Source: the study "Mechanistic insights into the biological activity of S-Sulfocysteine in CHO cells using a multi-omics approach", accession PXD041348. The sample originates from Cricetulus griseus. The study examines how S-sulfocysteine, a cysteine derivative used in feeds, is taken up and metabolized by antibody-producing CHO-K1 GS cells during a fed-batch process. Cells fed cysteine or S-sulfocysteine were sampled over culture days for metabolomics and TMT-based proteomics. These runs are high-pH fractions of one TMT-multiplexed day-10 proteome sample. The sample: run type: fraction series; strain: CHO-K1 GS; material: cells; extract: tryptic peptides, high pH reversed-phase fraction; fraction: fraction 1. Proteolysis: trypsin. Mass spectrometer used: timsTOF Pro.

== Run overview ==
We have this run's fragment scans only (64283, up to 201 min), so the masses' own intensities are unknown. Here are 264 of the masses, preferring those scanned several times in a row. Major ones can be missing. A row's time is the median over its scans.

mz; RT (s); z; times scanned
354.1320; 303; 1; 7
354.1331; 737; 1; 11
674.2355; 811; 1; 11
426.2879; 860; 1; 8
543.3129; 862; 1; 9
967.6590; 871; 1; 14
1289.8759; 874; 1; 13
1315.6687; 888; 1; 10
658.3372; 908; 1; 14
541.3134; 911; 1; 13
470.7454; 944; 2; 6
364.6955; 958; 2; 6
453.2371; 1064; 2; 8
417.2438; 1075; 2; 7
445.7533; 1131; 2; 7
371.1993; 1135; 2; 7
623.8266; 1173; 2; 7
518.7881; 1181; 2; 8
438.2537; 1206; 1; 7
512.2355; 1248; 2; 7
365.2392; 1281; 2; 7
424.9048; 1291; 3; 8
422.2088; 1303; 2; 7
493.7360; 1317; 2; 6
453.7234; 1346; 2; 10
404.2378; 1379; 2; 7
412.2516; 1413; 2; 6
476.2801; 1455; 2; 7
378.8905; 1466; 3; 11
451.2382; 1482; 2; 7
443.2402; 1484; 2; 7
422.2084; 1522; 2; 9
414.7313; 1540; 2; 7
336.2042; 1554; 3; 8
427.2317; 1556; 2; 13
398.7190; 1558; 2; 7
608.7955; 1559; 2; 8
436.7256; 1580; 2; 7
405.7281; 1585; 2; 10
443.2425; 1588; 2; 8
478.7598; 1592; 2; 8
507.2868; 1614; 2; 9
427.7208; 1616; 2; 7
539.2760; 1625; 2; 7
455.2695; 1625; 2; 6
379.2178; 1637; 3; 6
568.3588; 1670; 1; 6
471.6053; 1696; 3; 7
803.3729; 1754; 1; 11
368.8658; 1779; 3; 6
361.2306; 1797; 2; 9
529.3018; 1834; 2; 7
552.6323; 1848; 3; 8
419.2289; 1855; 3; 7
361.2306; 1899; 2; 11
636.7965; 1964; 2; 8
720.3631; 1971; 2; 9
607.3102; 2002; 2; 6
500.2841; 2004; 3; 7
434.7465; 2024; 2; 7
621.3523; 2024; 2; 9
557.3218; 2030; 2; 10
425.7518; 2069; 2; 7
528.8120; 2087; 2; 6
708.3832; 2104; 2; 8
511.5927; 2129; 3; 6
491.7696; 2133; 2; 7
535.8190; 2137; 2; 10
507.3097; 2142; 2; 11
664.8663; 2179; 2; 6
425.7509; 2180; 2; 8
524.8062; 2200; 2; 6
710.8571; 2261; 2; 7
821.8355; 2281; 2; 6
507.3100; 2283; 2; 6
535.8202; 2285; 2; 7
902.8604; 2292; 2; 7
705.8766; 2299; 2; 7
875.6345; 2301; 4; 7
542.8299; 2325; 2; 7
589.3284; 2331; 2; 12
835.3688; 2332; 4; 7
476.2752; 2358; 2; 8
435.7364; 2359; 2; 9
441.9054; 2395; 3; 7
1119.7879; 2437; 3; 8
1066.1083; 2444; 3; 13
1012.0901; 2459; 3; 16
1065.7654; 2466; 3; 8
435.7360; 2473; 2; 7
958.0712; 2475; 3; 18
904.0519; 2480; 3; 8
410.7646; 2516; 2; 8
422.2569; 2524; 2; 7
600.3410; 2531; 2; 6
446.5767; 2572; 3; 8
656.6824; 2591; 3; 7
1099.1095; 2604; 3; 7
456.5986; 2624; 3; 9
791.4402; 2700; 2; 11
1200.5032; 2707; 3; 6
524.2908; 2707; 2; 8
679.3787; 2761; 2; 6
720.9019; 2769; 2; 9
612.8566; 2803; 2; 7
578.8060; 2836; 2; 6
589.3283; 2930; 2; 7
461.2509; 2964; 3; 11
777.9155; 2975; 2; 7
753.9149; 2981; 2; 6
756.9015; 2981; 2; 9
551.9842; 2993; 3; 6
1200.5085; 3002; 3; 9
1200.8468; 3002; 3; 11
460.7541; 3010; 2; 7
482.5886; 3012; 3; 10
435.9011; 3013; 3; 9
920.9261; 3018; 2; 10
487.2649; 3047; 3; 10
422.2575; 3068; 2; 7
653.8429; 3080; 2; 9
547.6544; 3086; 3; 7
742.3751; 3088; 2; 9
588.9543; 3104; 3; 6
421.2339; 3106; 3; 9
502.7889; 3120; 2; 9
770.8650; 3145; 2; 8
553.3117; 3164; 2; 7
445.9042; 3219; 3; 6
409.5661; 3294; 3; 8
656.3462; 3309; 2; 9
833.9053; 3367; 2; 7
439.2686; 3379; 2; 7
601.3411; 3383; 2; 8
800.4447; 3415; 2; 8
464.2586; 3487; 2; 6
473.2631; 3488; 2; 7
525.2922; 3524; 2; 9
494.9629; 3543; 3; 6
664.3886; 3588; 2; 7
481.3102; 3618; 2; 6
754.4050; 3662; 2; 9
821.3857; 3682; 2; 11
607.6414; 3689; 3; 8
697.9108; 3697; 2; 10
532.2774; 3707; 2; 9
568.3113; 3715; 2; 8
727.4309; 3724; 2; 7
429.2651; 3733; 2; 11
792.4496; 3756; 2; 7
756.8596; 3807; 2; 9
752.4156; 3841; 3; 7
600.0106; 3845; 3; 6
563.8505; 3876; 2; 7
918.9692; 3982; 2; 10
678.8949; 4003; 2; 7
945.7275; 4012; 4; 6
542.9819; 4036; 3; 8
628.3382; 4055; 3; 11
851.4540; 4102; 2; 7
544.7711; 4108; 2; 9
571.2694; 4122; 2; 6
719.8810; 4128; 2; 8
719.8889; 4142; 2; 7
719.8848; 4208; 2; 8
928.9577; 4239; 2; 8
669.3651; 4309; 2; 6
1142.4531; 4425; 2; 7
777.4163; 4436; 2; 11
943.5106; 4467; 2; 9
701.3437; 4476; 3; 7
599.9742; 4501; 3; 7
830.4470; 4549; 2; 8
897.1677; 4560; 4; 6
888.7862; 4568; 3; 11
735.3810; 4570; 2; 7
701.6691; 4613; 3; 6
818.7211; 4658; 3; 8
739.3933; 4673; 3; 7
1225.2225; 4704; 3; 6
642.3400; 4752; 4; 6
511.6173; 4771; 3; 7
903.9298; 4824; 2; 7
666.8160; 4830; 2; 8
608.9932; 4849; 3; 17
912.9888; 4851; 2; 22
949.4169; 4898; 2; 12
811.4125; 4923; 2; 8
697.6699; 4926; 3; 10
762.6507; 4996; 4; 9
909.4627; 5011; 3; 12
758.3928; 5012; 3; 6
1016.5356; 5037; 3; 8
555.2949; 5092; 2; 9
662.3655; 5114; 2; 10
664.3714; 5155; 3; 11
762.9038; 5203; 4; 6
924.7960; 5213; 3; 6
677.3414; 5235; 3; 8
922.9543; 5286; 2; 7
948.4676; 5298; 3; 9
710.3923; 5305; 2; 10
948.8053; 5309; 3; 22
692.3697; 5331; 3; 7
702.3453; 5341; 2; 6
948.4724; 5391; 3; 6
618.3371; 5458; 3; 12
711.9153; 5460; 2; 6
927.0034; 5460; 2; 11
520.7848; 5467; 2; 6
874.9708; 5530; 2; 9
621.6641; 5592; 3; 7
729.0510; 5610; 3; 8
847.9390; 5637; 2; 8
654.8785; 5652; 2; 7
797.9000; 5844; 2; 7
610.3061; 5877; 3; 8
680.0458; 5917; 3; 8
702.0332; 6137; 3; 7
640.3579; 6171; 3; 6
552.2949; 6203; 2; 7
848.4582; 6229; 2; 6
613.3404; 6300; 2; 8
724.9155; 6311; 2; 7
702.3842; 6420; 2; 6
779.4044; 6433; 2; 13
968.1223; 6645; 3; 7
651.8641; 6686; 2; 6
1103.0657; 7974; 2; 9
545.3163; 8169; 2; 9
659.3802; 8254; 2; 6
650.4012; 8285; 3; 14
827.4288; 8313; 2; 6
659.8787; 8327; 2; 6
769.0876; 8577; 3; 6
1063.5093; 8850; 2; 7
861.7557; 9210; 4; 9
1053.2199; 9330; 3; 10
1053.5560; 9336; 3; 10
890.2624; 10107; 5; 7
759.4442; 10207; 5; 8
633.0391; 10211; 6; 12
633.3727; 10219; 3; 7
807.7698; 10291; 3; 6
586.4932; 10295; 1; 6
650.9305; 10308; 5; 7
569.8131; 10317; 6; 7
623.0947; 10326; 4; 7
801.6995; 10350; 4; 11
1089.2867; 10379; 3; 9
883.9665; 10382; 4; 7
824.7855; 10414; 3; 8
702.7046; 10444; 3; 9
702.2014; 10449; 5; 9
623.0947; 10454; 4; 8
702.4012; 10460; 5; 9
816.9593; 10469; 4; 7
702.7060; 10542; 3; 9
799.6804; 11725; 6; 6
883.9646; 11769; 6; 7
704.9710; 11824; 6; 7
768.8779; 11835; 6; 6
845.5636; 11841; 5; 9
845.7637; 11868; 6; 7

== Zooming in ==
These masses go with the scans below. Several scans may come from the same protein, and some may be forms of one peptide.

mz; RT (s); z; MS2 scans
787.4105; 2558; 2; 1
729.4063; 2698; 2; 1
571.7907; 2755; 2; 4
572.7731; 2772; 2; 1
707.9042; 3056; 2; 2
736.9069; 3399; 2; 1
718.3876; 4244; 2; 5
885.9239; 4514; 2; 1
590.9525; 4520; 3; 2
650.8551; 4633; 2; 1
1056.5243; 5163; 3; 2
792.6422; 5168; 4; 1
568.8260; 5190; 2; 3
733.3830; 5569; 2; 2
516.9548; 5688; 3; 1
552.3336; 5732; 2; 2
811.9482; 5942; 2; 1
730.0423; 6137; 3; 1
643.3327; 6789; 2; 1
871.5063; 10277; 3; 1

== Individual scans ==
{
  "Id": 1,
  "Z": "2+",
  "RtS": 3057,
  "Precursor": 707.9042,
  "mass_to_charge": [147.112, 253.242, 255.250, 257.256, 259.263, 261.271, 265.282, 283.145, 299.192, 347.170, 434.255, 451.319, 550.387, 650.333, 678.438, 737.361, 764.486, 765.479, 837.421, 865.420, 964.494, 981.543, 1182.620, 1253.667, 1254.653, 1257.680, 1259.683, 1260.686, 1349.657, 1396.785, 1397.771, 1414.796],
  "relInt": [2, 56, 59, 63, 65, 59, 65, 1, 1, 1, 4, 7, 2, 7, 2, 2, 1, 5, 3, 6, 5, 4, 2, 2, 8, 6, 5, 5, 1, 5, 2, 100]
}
Interpretation: [+304.2071]-ETDSQVK[+304.2071]
Match probability: 90%
Competing matches: none
From: Elongation factor-like GTPase 1 (Efl1, A0A9J7FRL8)
Peak identities:
- b1, 434.255
- y1, 451.319
- y2, 550.387
- b3, 650.333
- y3, 678.438
- b4, 737.361
- y4, 765.479
- a5, 837.421
- b5, 865.420
- b6, 964.494
- y6, 981.543
- precursor, 1414.796

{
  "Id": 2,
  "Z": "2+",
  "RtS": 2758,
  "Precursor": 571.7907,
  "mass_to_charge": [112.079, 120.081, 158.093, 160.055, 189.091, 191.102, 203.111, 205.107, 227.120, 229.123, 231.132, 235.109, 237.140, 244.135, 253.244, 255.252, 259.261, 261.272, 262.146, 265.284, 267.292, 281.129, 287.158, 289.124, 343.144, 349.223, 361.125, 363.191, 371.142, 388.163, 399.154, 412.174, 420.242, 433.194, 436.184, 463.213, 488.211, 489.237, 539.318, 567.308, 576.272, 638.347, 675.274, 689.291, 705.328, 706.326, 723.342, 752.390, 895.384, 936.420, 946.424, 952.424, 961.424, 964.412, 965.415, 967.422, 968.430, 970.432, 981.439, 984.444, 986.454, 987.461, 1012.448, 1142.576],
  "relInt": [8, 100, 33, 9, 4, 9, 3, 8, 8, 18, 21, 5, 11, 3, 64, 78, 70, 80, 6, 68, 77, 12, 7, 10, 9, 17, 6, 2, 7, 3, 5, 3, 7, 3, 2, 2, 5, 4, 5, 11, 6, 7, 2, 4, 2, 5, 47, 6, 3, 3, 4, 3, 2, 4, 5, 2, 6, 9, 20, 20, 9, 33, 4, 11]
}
Interpretation: [+304.2071]-DFANESR
Match probability: 98%
Competing matches: none
From: histone acetyltransferase (H671_7g18510, A0A061HXP4)
Peak identities:
- Imm-F, 120.081
- y1-NH3, 158.093
- b1, 420.242
- y4-NH3, 488.211
- a2, 539.318
- b2, 567.308
- y5, 576.272
- b3, 638.347
- y6-H2O, 705.328
- y6, 723.342
- b4, 752.390
- precursor, 1142.576

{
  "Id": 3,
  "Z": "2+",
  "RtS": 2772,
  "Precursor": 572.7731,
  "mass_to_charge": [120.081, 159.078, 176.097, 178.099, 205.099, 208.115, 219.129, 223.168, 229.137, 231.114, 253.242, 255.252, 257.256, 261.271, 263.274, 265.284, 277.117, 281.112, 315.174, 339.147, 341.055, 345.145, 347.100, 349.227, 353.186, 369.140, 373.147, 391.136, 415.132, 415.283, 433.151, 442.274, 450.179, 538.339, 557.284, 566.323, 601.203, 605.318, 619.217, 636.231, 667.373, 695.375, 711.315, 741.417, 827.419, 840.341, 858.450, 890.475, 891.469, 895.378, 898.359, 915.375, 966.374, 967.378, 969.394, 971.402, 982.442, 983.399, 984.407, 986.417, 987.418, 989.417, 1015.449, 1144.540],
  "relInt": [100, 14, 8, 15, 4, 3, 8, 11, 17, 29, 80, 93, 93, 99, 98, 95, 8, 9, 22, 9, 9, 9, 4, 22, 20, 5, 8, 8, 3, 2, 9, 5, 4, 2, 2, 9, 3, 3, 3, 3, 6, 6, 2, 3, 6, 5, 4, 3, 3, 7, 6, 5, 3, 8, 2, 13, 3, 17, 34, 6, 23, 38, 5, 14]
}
Interpretation: unassigned

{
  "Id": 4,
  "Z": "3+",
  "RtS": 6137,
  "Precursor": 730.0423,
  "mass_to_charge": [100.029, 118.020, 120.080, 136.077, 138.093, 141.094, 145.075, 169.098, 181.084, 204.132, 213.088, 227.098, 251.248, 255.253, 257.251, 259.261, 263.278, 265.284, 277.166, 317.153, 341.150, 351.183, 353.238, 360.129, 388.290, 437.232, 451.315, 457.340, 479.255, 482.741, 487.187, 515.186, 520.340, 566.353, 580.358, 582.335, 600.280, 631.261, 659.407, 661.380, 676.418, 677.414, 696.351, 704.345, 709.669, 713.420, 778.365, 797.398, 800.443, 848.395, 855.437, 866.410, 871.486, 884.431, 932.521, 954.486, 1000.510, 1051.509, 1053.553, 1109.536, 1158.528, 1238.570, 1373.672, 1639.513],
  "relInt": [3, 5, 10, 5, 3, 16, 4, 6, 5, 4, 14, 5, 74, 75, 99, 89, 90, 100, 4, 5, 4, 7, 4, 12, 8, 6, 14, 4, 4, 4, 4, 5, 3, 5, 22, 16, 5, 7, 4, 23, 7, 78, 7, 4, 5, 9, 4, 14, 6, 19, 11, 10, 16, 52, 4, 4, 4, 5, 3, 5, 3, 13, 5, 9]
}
Interpretation: [+304.2071]-FEDTSPAGEC[+57.0215]LPEK[+304.2071]
Match probability: 99%
Competing matches: none
From: histone acetyltransferase (H671_7g18510, A0A061HXP4)
Peak identities:
- Imm-F, 120.080
- y1, 451.315
- PAGEC[+57.0215] internal, 515.186
- y2, 580.358
- y3-H2O, 659.407
- y3, 677.414
- b3, 696.351
- b4, 797.398
- b5-H2O, 866.410
- b5, 884.431
- y5-H2O, 932.521
- b8, 1109.536
- b9, 1238.570

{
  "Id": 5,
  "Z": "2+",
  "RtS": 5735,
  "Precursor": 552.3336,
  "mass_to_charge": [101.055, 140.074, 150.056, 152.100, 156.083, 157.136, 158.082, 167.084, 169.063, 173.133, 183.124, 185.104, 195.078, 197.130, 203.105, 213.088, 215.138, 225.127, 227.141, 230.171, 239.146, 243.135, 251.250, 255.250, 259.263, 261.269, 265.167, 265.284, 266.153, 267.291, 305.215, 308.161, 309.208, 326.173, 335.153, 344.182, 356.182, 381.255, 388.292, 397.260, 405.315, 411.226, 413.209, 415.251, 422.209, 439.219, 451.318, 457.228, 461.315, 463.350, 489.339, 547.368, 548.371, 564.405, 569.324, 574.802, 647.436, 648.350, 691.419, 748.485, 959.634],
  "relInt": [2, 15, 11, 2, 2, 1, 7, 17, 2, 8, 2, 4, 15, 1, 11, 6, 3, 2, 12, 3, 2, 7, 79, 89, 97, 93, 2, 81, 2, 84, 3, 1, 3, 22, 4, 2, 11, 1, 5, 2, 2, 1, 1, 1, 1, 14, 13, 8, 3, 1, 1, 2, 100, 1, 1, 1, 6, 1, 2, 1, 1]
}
Interpretation: [+42.0106]-ALETVPK[+304.2071]
Match probability: 99%
Competing matches: none
From: Transcription elongation factor SPT4 (Supt4h1, G3HJ77)
Peak identities:
- b2, 227.141
- intact tag, 305.215
- b3, 356.182
- b4-H2O, 439.219
- y1, 451.318
- b4, 457.228
- y2, 548.371
- y3, 647.436
- y4, 748.485

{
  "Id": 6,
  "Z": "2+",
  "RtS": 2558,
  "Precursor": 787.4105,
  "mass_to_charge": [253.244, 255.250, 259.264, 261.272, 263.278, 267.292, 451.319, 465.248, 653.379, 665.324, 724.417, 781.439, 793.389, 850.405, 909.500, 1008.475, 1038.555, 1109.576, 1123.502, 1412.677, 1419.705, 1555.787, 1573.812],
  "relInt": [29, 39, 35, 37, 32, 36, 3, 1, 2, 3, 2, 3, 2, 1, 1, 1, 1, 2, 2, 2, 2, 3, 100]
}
Interpretation: [+304.2071]-C[+57.0215]AEQGASDK[+304.2071]
Match probability: 90%
Competing matches: none
From: Elongation factor-like GTPase 1 (Efl1, A0A9J7FRL8)
Peak identities:
- y1, 451.319
- b1, 465.248
- y3, 653.379
- b3, 665.324
- y4, 724.417
- y5, 781.439
- b4, 793.389
- b5, 850.405
- y6, 909.500
- b7, 1008.475
- y8, 1109.576
- b8, 1123.502
- precursor, 1573.812

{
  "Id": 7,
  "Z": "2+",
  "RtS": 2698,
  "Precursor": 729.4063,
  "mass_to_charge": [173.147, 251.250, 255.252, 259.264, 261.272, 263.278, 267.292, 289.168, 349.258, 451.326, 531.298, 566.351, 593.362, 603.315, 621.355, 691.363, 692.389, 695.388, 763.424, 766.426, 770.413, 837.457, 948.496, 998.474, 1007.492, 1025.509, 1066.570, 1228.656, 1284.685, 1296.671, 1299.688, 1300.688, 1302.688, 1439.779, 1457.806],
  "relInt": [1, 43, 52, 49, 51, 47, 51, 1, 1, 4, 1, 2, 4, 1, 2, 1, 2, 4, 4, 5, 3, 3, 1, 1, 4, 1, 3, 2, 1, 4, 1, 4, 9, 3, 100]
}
Interpretation: [+304.2071]-STQAAEDK[+304.2071]
Match probability: 90%
Competing matches: none
From: histone acetyltransferase (H671_7g18510, A0A061HXP4)
Peak identities:
- y1, 451.326
- y2, 566.351
- a3, 593.362
- b3, 621.355
- b4, 692.389
- y3, 695.388
- b5, 763.424
- y4, 766.426
- y5, 837.457
- y6-NH3, 948.496
- b7, 1007.492
- y7, 1066.570
- precursor, 1457.806

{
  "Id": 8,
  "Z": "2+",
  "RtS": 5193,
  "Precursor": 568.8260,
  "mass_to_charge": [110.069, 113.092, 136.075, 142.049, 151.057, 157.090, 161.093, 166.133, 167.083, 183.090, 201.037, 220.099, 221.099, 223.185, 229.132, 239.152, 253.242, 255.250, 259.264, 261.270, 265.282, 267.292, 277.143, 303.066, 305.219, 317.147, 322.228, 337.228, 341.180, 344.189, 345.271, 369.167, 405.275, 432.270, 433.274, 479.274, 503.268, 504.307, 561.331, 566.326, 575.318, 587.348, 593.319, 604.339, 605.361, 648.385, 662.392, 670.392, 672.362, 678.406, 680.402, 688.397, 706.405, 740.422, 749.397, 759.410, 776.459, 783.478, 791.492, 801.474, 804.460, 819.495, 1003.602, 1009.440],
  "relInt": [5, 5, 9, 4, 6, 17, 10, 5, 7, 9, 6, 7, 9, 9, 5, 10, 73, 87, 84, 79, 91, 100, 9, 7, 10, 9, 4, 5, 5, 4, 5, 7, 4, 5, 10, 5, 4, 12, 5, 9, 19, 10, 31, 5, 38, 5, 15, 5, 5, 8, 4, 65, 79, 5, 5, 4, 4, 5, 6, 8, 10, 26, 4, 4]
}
Interpretation: [+304.2071]-QATTIIAD
Match probability: 95%
Competing matches: none
From: Single-stranded DNA-binding protein (Ssbp1, G3HGL0)
Peak identities:
- a1, 405.275
- b1, 433.274
- b2, 504.307
- b3-H2O, 587.348
- b3, 605.361
- b4-H2O, 688.397
- b4, 706.405
- a5, 791.492
- b5-H2O, 801.474
- b5, 819.495
- b7, 1003.602

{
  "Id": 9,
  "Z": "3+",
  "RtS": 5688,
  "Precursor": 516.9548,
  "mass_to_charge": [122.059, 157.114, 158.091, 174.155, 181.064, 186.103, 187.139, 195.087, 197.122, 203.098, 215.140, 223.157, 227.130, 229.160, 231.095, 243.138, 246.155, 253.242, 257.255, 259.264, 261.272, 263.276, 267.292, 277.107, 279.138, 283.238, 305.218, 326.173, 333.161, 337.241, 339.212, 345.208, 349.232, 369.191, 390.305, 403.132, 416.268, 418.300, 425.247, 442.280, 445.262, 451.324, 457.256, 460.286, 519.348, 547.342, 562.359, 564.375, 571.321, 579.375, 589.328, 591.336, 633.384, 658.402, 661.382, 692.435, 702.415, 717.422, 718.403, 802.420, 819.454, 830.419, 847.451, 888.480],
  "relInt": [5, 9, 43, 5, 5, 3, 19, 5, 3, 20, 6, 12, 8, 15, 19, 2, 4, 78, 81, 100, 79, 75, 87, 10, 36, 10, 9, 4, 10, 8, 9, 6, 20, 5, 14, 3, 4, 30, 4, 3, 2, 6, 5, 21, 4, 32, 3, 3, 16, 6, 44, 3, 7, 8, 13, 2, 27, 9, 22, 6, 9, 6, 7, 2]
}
Interpretation: [+304.2071]-LENGEIETIAR
Match probability: 99%
Competing matches: none
From: Adipocyte plasma membrane-associated protein (Apmap, G3H6Z8)
Peak identities:
- y1-NH3, 158.091
- y2, 246.155
- a1, 390.305
- b1, 418.300
- y4-H2O, 442.280
- y4, 460.286
- a2, 519.348
- b2, 547.342
- y5-H2O, 571.321
- y5, 589.328
- a3, 633.384
- b3, 661.382
- y6, 702.415
- b4, 718.403
- a5, 819.454
- b5-NH3, 830.419
- b5, 847.451
- y8, 888.480

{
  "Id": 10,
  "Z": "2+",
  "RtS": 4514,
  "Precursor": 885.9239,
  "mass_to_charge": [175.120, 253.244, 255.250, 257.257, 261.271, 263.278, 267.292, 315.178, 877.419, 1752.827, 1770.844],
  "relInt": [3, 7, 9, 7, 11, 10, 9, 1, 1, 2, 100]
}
Interpretation: [+304.2071]-NDFTEEEEAQVR
Match probability: 60%
Competing matches: none
From: S-phase kinase-associated protein 1 (Skp1, G3H2C9), if the peptide is right
Peak identities:
- y1, 175.120
- precursor-NH3^2, 877.419
- precursor, 1770.844

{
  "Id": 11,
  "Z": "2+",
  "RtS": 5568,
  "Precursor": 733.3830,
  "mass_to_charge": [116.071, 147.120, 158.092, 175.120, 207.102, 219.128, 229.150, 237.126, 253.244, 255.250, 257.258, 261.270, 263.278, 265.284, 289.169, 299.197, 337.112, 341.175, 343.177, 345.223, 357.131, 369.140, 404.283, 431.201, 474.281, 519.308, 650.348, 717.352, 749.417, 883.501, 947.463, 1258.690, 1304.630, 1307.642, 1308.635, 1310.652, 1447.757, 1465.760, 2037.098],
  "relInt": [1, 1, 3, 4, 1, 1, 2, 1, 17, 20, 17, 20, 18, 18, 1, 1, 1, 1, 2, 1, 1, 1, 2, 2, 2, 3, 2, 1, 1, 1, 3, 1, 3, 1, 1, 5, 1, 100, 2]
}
Interpretation: [+304.2071]-VDMVNEEIGR
Match probability: 90%
Competing matches: none
From: Elongation factor-like GTPase 1 (Efl1, A0A9J7FRL8)
Peak identities:
- y1-NH3, 158.092
- y1, 175.120
- y3, 345.223
- b1, 404.283
- b2, 519.308
- b3, 650.348
- y6, 717.352
- b4, 749.417
- y8, 947.463
- precursor, 1465.760

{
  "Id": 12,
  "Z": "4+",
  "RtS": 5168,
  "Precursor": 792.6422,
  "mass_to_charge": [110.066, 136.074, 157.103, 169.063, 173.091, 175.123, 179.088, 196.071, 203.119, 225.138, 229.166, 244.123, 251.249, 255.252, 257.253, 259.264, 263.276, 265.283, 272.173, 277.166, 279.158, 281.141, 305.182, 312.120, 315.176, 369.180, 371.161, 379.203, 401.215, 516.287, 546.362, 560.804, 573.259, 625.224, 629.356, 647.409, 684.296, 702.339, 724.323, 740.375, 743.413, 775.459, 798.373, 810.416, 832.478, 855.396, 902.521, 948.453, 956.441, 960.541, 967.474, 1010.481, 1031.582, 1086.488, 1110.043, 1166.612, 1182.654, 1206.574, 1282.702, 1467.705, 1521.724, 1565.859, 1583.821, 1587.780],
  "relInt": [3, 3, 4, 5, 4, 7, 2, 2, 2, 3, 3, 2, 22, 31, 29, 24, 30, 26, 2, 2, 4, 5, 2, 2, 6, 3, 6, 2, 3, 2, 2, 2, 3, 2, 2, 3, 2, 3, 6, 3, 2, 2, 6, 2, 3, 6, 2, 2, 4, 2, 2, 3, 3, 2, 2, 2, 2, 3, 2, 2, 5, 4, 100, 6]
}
Interpretation: [+304.2071]-LAGTQGQAPQGPTQDGGTLETGPQGDEPR
Match probability: 90%
Competing matches: none
From: Elongation factor-like GTPase 1 (Efl1, A0A9J7FRL8)
Peak identities:
- y2, 272.173
- y3, 401.215
- b3, 546.362
- y5, 573.259
- b4, 647.409
- y6-NH3, 684.296
- b5, 775.459
- y7, 798.373
- b6, 832.478
- y8, 855.396
- y9, 956.441
- b7, 960.541
- b8, 1031.582

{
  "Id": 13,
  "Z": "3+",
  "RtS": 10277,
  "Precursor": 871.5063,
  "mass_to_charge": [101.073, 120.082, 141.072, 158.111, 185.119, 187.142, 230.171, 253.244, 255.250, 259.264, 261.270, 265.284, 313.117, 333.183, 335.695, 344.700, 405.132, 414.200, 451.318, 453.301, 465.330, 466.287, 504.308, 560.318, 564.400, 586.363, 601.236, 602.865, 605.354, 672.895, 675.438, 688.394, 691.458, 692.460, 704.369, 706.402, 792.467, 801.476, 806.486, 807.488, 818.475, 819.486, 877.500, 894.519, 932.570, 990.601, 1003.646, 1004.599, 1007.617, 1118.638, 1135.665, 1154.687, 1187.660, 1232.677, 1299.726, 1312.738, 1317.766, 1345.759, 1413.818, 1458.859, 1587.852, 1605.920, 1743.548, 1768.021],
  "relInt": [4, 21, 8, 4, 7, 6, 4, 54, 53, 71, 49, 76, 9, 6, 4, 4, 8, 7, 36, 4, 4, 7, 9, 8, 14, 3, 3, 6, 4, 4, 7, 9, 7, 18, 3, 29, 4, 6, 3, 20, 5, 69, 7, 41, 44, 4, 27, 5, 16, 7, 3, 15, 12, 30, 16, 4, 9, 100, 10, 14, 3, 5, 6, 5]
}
Relative to scan 8, the neutral mass is about 1475.86 Da heavier. The peaks in common include that scan's b2, b3, b4 and b5.
Interpretation: [+304.2071]-QATTIIADNIIFLSDQIK[+304.2071]
Match probability: 99%
Competing matches: none
From: Single-stranded DNA-binding protein (Ssbp1, G3HGL0)
Peak identities:
- Imm-F, 120.082
- IADN internal, 414.200
- y1, 451.318
- b2, 504.308
- y2, 564.400
- b3, 605.354
- y3-NH3, 675.438
- b4-H2O, 688.394
- y3, 692.460
- b4, 706.402
- b5-H2O, 801.476
- y4, 807.488
- b5, 819.486
- y5-NH3, 877.500
- y5, 894.519
- b6, 932.570
- b8, 1118.638
- b9, 1232.677
- a10, 1317.766
- b10, 1345.759
- b12, 1605.920

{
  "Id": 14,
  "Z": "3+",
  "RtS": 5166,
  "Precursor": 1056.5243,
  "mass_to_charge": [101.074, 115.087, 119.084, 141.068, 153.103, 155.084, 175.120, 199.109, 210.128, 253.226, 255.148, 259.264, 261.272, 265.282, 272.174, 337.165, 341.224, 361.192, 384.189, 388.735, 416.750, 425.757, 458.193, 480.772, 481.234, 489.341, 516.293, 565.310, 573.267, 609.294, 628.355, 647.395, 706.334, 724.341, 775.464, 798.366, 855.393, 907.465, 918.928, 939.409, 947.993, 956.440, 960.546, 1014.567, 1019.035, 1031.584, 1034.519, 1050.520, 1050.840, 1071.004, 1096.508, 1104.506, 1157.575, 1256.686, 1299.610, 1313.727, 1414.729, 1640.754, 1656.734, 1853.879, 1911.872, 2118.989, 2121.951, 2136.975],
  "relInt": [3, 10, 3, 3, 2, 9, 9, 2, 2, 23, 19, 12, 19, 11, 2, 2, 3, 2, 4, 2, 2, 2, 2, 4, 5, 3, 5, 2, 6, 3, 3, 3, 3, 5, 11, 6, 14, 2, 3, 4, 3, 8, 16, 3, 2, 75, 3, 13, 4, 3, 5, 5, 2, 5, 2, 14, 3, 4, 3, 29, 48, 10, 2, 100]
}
Same neutral mass as scan 12, in a different charge state and at about the same time. Shared peaks include scan 12's b5, b7, b8, y2, y5, y7, y8 and y9.
Interpretation: [+304.2071]-LAGTQGQAPQGPTQDGGTLETGPQGDEPR
Match probability: 99%
Competing matches: none
From: Elongation factor-like GTPase 1 (Efl1, A0A9J7FRL8)
Peak identities:
- y1, 175.120
- PT internal, 199.109
- y2-NH3, 255.148
- y2, 272.174
- y3-NH3, 384.189
- b2, 489.341
- y5, 573.267
- b4, 647.395
- b5, 775.464
- y7, 798.366
- y8, 855.393
- y18-H2O^2, 918.928
- y9-NH3, 939.409
- y9, 956.440
- b7, 960.546
- b8-NH3, 1014.567
- b8, 1031.584
- precursor-H2O^3, 1050.520
- precursor-NH3^3, 1050.840
- y22^2, 1104.506
- b10, 1256.686
- y12, 1299.610
- b11, 1313.727
- y16, 1656.734
- y19, 1911.872
- y21-H2O, 2118.989
- y21, 2136.975

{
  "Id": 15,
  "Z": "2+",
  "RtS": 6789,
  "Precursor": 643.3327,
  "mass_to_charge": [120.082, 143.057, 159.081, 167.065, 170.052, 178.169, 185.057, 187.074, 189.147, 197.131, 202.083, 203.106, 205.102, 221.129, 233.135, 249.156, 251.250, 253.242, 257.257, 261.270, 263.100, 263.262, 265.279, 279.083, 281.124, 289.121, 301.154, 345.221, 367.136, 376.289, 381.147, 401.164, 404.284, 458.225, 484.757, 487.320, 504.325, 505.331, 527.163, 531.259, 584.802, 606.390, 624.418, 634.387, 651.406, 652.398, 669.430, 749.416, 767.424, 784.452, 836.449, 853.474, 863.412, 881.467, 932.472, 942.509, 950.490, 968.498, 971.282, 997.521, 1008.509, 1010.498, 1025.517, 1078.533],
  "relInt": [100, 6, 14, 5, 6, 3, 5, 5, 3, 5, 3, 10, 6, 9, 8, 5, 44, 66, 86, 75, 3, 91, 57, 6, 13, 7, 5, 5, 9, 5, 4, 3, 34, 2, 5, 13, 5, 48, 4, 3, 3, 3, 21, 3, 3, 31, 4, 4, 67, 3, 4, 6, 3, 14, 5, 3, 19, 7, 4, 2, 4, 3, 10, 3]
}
Interpretation: [+304.2071]-VTFDNSGEL
Match probability: 99%
Competing matches: none
From: Endonuclease domain containing 1 (Endod1, A0A061I7Y2)
Peak identities:
- Imm-F, 120.082
- a1, 376.289
- b1, 404.284
- b2-H2O, 487.320
- b2, 505.331
- b3-H2O, 634.387
- b3, 652.398
- b4-H2O, 749.416
- b4, 767.424
- a5, 853.474
- b5, 881.467
- b6-H2O, 950.490
- b6, 968.498
- a7, 997.521
- b7, 1025.517

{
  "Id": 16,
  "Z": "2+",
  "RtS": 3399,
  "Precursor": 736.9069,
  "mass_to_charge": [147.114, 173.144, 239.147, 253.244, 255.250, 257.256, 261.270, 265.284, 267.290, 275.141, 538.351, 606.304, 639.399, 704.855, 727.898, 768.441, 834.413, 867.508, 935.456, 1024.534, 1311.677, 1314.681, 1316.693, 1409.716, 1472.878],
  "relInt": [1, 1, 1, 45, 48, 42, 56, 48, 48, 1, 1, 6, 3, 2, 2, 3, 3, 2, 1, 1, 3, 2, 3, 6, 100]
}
Interpretation: [+304.2071]-GEDVETSK[+304.2071]
Match probability: 90%
Competing matches: none
From: Endothelial differentiation-related factor 1 (Edf1, A0A3L7HDD8)
Peak identities:
- y2, 538.351
- b3, 606.304
- y3, 639.399
- precursor-H2O^2, 727.898
- y4, 768.441
- b5, 834.413
- y5, 867.508
- b6, 935.456

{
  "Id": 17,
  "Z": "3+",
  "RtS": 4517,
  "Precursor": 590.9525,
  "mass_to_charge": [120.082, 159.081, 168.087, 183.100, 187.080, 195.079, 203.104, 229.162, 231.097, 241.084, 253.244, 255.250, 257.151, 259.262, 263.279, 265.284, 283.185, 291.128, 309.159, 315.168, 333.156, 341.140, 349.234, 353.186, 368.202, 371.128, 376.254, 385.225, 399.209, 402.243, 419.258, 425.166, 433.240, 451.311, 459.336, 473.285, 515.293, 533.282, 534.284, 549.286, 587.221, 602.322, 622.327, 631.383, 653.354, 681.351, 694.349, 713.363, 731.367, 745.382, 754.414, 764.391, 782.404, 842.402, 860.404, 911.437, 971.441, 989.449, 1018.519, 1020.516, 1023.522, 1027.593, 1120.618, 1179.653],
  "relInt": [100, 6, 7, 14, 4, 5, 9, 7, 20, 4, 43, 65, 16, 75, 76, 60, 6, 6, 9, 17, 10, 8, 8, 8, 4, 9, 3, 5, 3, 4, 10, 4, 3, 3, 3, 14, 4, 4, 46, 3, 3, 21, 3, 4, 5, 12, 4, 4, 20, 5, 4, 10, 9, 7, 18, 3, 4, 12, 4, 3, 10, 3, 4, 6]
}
Interpretation: [+304.2071]-NDFTEEEEAQVR
Match probability: 99%
Competing matches: none
From: S-phase kinase-associated protein 1 (Skp1, G3H2C9)
Peak identities:
- Imm-F, 120.082
- y3-NH3, 385.225
- y3, 402.243
- b1, 419.258
- y4, 473.285
- b2, 534.284
- y5, 602.322
- a3, 653.354
- b3, 681.351
- y6-H2O, 713.363
- y6, 731.367
- b4-H2O, 764.391
- b4, 782.404
- y7-H2O, 842.402
- y7, 860.404
- b5, 911.437
- y8-H2O, 971.441
- y8, 989.449

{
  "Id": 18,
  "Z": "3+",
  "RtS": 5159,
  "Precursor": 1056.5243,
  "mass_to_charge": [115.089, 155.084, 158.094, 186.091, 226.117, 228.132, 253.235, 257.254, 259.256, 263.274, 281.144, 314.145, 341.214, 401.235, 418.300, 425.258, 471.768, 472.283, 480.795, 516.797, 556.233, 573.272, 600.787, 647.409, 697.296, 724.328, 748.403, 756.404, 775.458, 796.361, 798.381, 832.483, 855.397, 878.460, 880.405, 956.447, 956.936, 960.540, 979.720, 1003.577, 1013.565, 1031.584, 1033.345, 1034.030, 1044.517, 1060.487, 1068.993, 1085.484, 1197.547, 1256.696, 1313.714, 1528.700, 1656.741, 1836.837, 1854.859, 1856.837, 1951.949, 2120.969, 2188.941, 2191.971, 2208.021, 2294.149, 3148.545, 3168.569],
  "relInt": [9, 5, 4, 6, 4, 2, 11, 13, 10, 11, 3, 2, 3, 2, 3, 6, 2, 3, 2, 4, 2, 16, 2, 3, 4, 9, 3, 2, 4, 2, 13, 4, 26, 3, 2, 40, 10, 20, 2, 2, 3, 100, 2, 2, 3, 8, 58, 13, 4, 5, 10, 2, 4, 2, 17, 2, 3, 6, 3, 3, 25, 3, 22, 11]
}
Same precursor as scan 14 and at about the same time. The peaks in common include scan 14's b8, b10, b11, y5, y7, y8, y9 and y16.
Interpretation: [+304.2071]-LAGTQGQAPQGPTQDGGTLETGPQGDEPR
Match probability: 99%
Competing matches: none
From: Elongation factor-like GTPase 1 (Efl1, A0A9J7FRL8)
Peak identities:
- y1-NH3, 158.094
- PQ internal, 226.117
- QGQ internal, 314.145
- b1, 418.300
- y5-NH3, 556.233
- y5, 573.272
- b4, 647.409
- b5, 775.458
- y7, 798.381
- b6, 832.483
- y8, 855.397
- y9, 956.447
- b7, 960.540
- b8-H2O, 1013.565
- b8, 1031.584
- y21-NH3^2, 1060.487
- y21^2, 1068.993
- y10, 1085.484
- b10, 1256.696
- b11, 1313.714
- y15, 1528.700
- y16, 1656.741
- y18-H2O, 1836.837
- y18, 1854.859
- b18-H2O, 1951.949
- y22, 2208.021

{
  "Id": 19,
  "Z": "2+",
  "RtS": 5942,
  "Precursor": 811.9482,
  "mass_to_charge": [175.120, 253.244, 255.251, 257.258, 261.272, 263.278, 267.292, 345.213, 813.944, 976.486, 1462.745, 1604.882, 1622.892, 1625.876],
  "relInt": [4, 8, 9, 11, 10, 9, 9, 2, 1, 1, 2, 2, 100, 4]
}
Interpretation: [+304.2071]-ESEVASSLVLER
Match probability: 60%
Competing matches: none
From: Single-stranded DNA-binding protein (Ssbp1, G3HGL0), if the peptide is right
Peak identities:
- y1, 175.120
- b7-H2O, 976.486
- precursor, 1622.892

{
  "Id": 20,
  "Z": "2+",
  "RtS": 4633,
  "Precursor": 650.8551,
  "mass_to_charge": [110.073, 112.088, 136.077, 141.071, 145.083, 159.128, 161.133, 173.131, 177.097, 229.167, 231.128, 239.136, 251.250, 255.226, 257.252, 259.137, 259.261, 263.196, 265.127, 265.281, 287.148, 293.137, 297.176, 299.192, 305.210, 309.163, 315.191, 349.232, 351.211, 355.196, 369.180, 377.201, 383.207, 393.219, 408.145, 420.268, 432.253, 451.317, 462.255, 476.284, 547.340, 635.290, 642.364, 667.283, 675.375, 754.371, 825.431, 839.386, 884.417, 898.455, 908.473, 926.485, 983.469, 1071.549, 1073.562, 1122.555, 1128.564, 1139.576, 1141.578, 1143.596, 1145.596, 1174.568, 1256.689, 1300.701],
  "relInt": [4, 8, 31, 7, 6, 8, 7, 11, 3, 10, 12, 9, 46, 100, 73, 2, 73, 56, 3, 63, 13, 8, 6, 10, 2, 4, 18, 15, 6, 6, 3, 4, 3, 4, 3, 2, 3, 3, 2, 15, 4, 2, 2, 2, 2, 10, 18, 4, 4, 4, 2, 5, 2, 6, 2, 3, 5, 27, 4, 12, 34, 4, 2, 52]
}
Interpretation: [+304.2071]-LEYDTVTR
Match probability: 30%
Competing matches: none
From: Adipocyte plasma membrane-associated protein (Apmap, G3H6Z8), if the peptide is right
Peak identities:
- Imm-R-NH3, 112.088
- Imm-Y, 136.077
- y2-NH3, 259.137
- y5-H2O^2, 287.148
- y6-NH3^2, 369.180
- y4, 476.284
- b2, 547.340
- y6, 754.371
- b4, 825.431
- b5-H2O, 908.473
- b5, 926.485
- precursor, 1300.701

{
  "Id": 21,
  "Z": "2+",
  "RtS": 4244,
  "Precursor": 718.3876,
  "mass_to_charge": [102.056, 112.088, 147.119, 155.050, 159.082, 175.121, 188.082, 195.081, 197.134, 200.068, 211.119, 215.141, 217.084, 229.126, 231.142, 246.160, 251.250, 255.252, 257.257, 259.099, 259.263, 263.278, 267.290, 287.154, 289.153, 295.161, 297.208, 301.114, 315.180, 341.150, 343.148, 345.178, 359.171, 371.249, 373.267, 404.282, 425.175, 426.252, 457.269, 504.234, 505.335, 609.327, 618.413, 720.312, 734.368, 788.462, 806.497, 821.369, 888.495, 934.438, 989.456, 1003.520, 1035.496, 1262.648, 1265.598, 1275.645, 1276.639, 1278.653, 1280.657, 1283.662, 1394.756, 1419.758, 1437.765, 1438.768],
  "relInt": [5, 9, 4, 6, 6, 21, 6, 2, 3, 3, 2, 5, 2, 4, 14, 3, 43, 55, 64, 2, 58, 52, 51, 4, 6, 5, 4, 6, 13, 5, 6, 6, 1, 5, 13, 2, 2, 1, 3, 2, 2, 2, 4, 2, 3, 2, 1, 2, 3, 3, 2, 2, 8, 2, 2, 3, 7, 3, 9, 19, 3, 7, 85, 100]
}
Interpretation: [+304.2071]-ENGEIETIAR
Match probability: 30%
Competing matches: none
From: Adipocyte plasma membrane-associated protein (Apmap, G3H6Z8), if the peptide is right
Peak identities:
- Imm-E, 102.056
- Imm-R-NH3, 112.088
- y1, 175.121
- y2-NH3, 229.126
- y2, 246.160
- b4, 734.368
- y8, 888.495

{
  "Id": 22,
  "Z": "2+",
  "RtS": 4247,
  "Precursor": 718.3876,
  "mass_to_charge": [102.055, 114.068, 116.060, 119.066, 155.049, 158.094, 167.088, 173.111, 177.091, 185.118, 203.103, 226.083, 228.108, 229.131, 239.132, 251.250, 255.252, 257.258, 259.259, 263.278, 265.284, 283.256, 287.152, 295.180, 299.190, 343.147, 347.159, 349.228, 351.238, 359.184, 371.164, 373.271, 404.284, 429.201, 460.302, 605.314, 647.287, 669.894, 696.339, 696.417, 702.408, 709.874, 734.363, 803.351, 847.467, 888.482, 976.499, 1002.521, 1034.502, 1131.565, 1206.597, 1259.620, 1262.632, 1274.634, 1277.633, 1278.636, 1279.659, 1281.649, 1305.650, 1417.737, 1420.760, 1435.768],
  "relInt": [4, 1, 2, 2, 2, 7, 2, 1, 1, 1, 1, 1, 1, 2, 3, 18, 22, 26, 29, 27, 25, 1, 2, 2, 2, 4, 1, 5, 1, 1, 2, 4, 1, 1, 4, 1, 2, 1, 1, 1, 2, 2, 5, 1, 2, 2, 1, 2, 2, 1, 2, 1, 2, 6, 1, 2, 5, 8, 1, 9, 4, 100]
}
Relative to scan 9, this peptide measures about 113.08 Da lighter. Recurring here: that scan's y6 and y8. Moved by the same mass: scan 9's b4 to 605.314 (b3 here), b5 to 734.363 (b4 here).
Interpretation: [+304.2071]-ENGEIETIAR
Match probability: 80%
Competing matches: none
From: Adipocyte plasma membrane-associated protein (Apmap, G3H6Z8), if the peptide is right
Peak identities:
- Imm-E, 102.055
- y1-NH3, 158.094
- y2-NH3, 229.131
- b3, 605.314
- y6, 702.408
- precursor-NH3^2, 709.874
- b4, 734.363
- y8, 888.482
- b6, 976.499
- y9, 1002.521
- precursor, 1435.768

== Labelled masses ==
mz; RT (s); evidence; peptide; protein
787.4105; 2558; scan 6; [+304.2071]-C[+57.0215]AEQGASDK[+304.2071]; Efl1
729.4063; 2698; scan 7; [+304.2071]-STQAAEDK[+304.2071]; histone acetyltransferase (A0A061HXP4)
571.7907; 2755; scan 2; [+304.2071]-DFANESR; histone acetyltransferase (A0A061HXP4)
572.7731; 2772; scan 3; unknown; -
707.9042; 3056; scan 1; [+304.2071]-ETDSQVK[+304.2071]; Efl1
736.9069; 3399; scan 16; [+304.2071]-GEDVETSK[+304.2071]; Edf1
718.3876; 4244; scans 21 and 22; [+304.2071]-ENGEIETIAR (uncertain); Apmap, if the peptide is right
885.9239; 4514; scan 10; [+304.2071]-NDFTEEEEAQVR (uncertain); Skp1, if the peptide is right
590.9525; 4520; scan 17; [+304.2071]-NDFTEEEEAQVR; Skp1
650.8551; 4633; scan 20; [+304.2071]-LEYDTVTR (only a guess); Apmap, if the peptide is right
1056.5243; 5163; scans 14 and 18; [+304.2071]-LAGTQGQAPQGPTQDGGTLETGPQGDEPR; Efl1
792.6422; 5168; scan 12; [+304.2071]-LAGTQGQAPQGPTQDGGTLETGPQGDEPR; Efl1
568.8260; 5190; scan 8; [+304.2071]-QATTIIAD; Ssbp1
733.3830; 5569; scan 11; [+304.2071]-VDMVNEEIGR; Efl1
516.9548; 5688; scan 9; [+304.2071]-LENGEIETIAR; Apmap
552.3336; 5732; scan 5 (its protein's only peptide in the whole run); [+42.0106]-ALETVPK[+304.2071]; Supt4h1 (rests on one peptide)
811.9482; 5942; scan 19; [+304.2071]-ESEVASSLVLER (uncertain); Ssbp1, if the peptide is right
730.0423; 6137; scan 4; [+304.2071]-FEDTSPAGEC[+57.0215]LPEK[+304.2071]; histone acetyltransferase (A0A061HXP4)
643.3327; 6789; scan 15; [+304.2071]-VTFDNSGEL; Endod1
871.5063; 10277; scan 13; [+304.2071]-QATTIIADNIIFLSDQIK[+304.2071]; Ssbp1

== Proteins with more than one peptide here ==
- Scans 1, 6, 11, 12, 14 and 18: 4 peptides of Elongation factor-like GTPase 1 (Efl1, A0A9J7FRL8). These scans cover residues 193-199, 453-481, 702-711 and 902-910 of its 1127 residues.
- Scans 2, 4 and 7: 3 peptides of histone acetyltransferase (H671_7g18510, A0A061HXP4). These scans cover residues 1773-1780, 1953-1959 and 2275-2288 of its 2415 residues.
- Scans 8 and 13: 2 peptides of Single-stranded DNA-binding protein (Ssbp1, G3HGL0). These scans cover residues 128-145 of its 148 residues. Scan 19 may belong here too.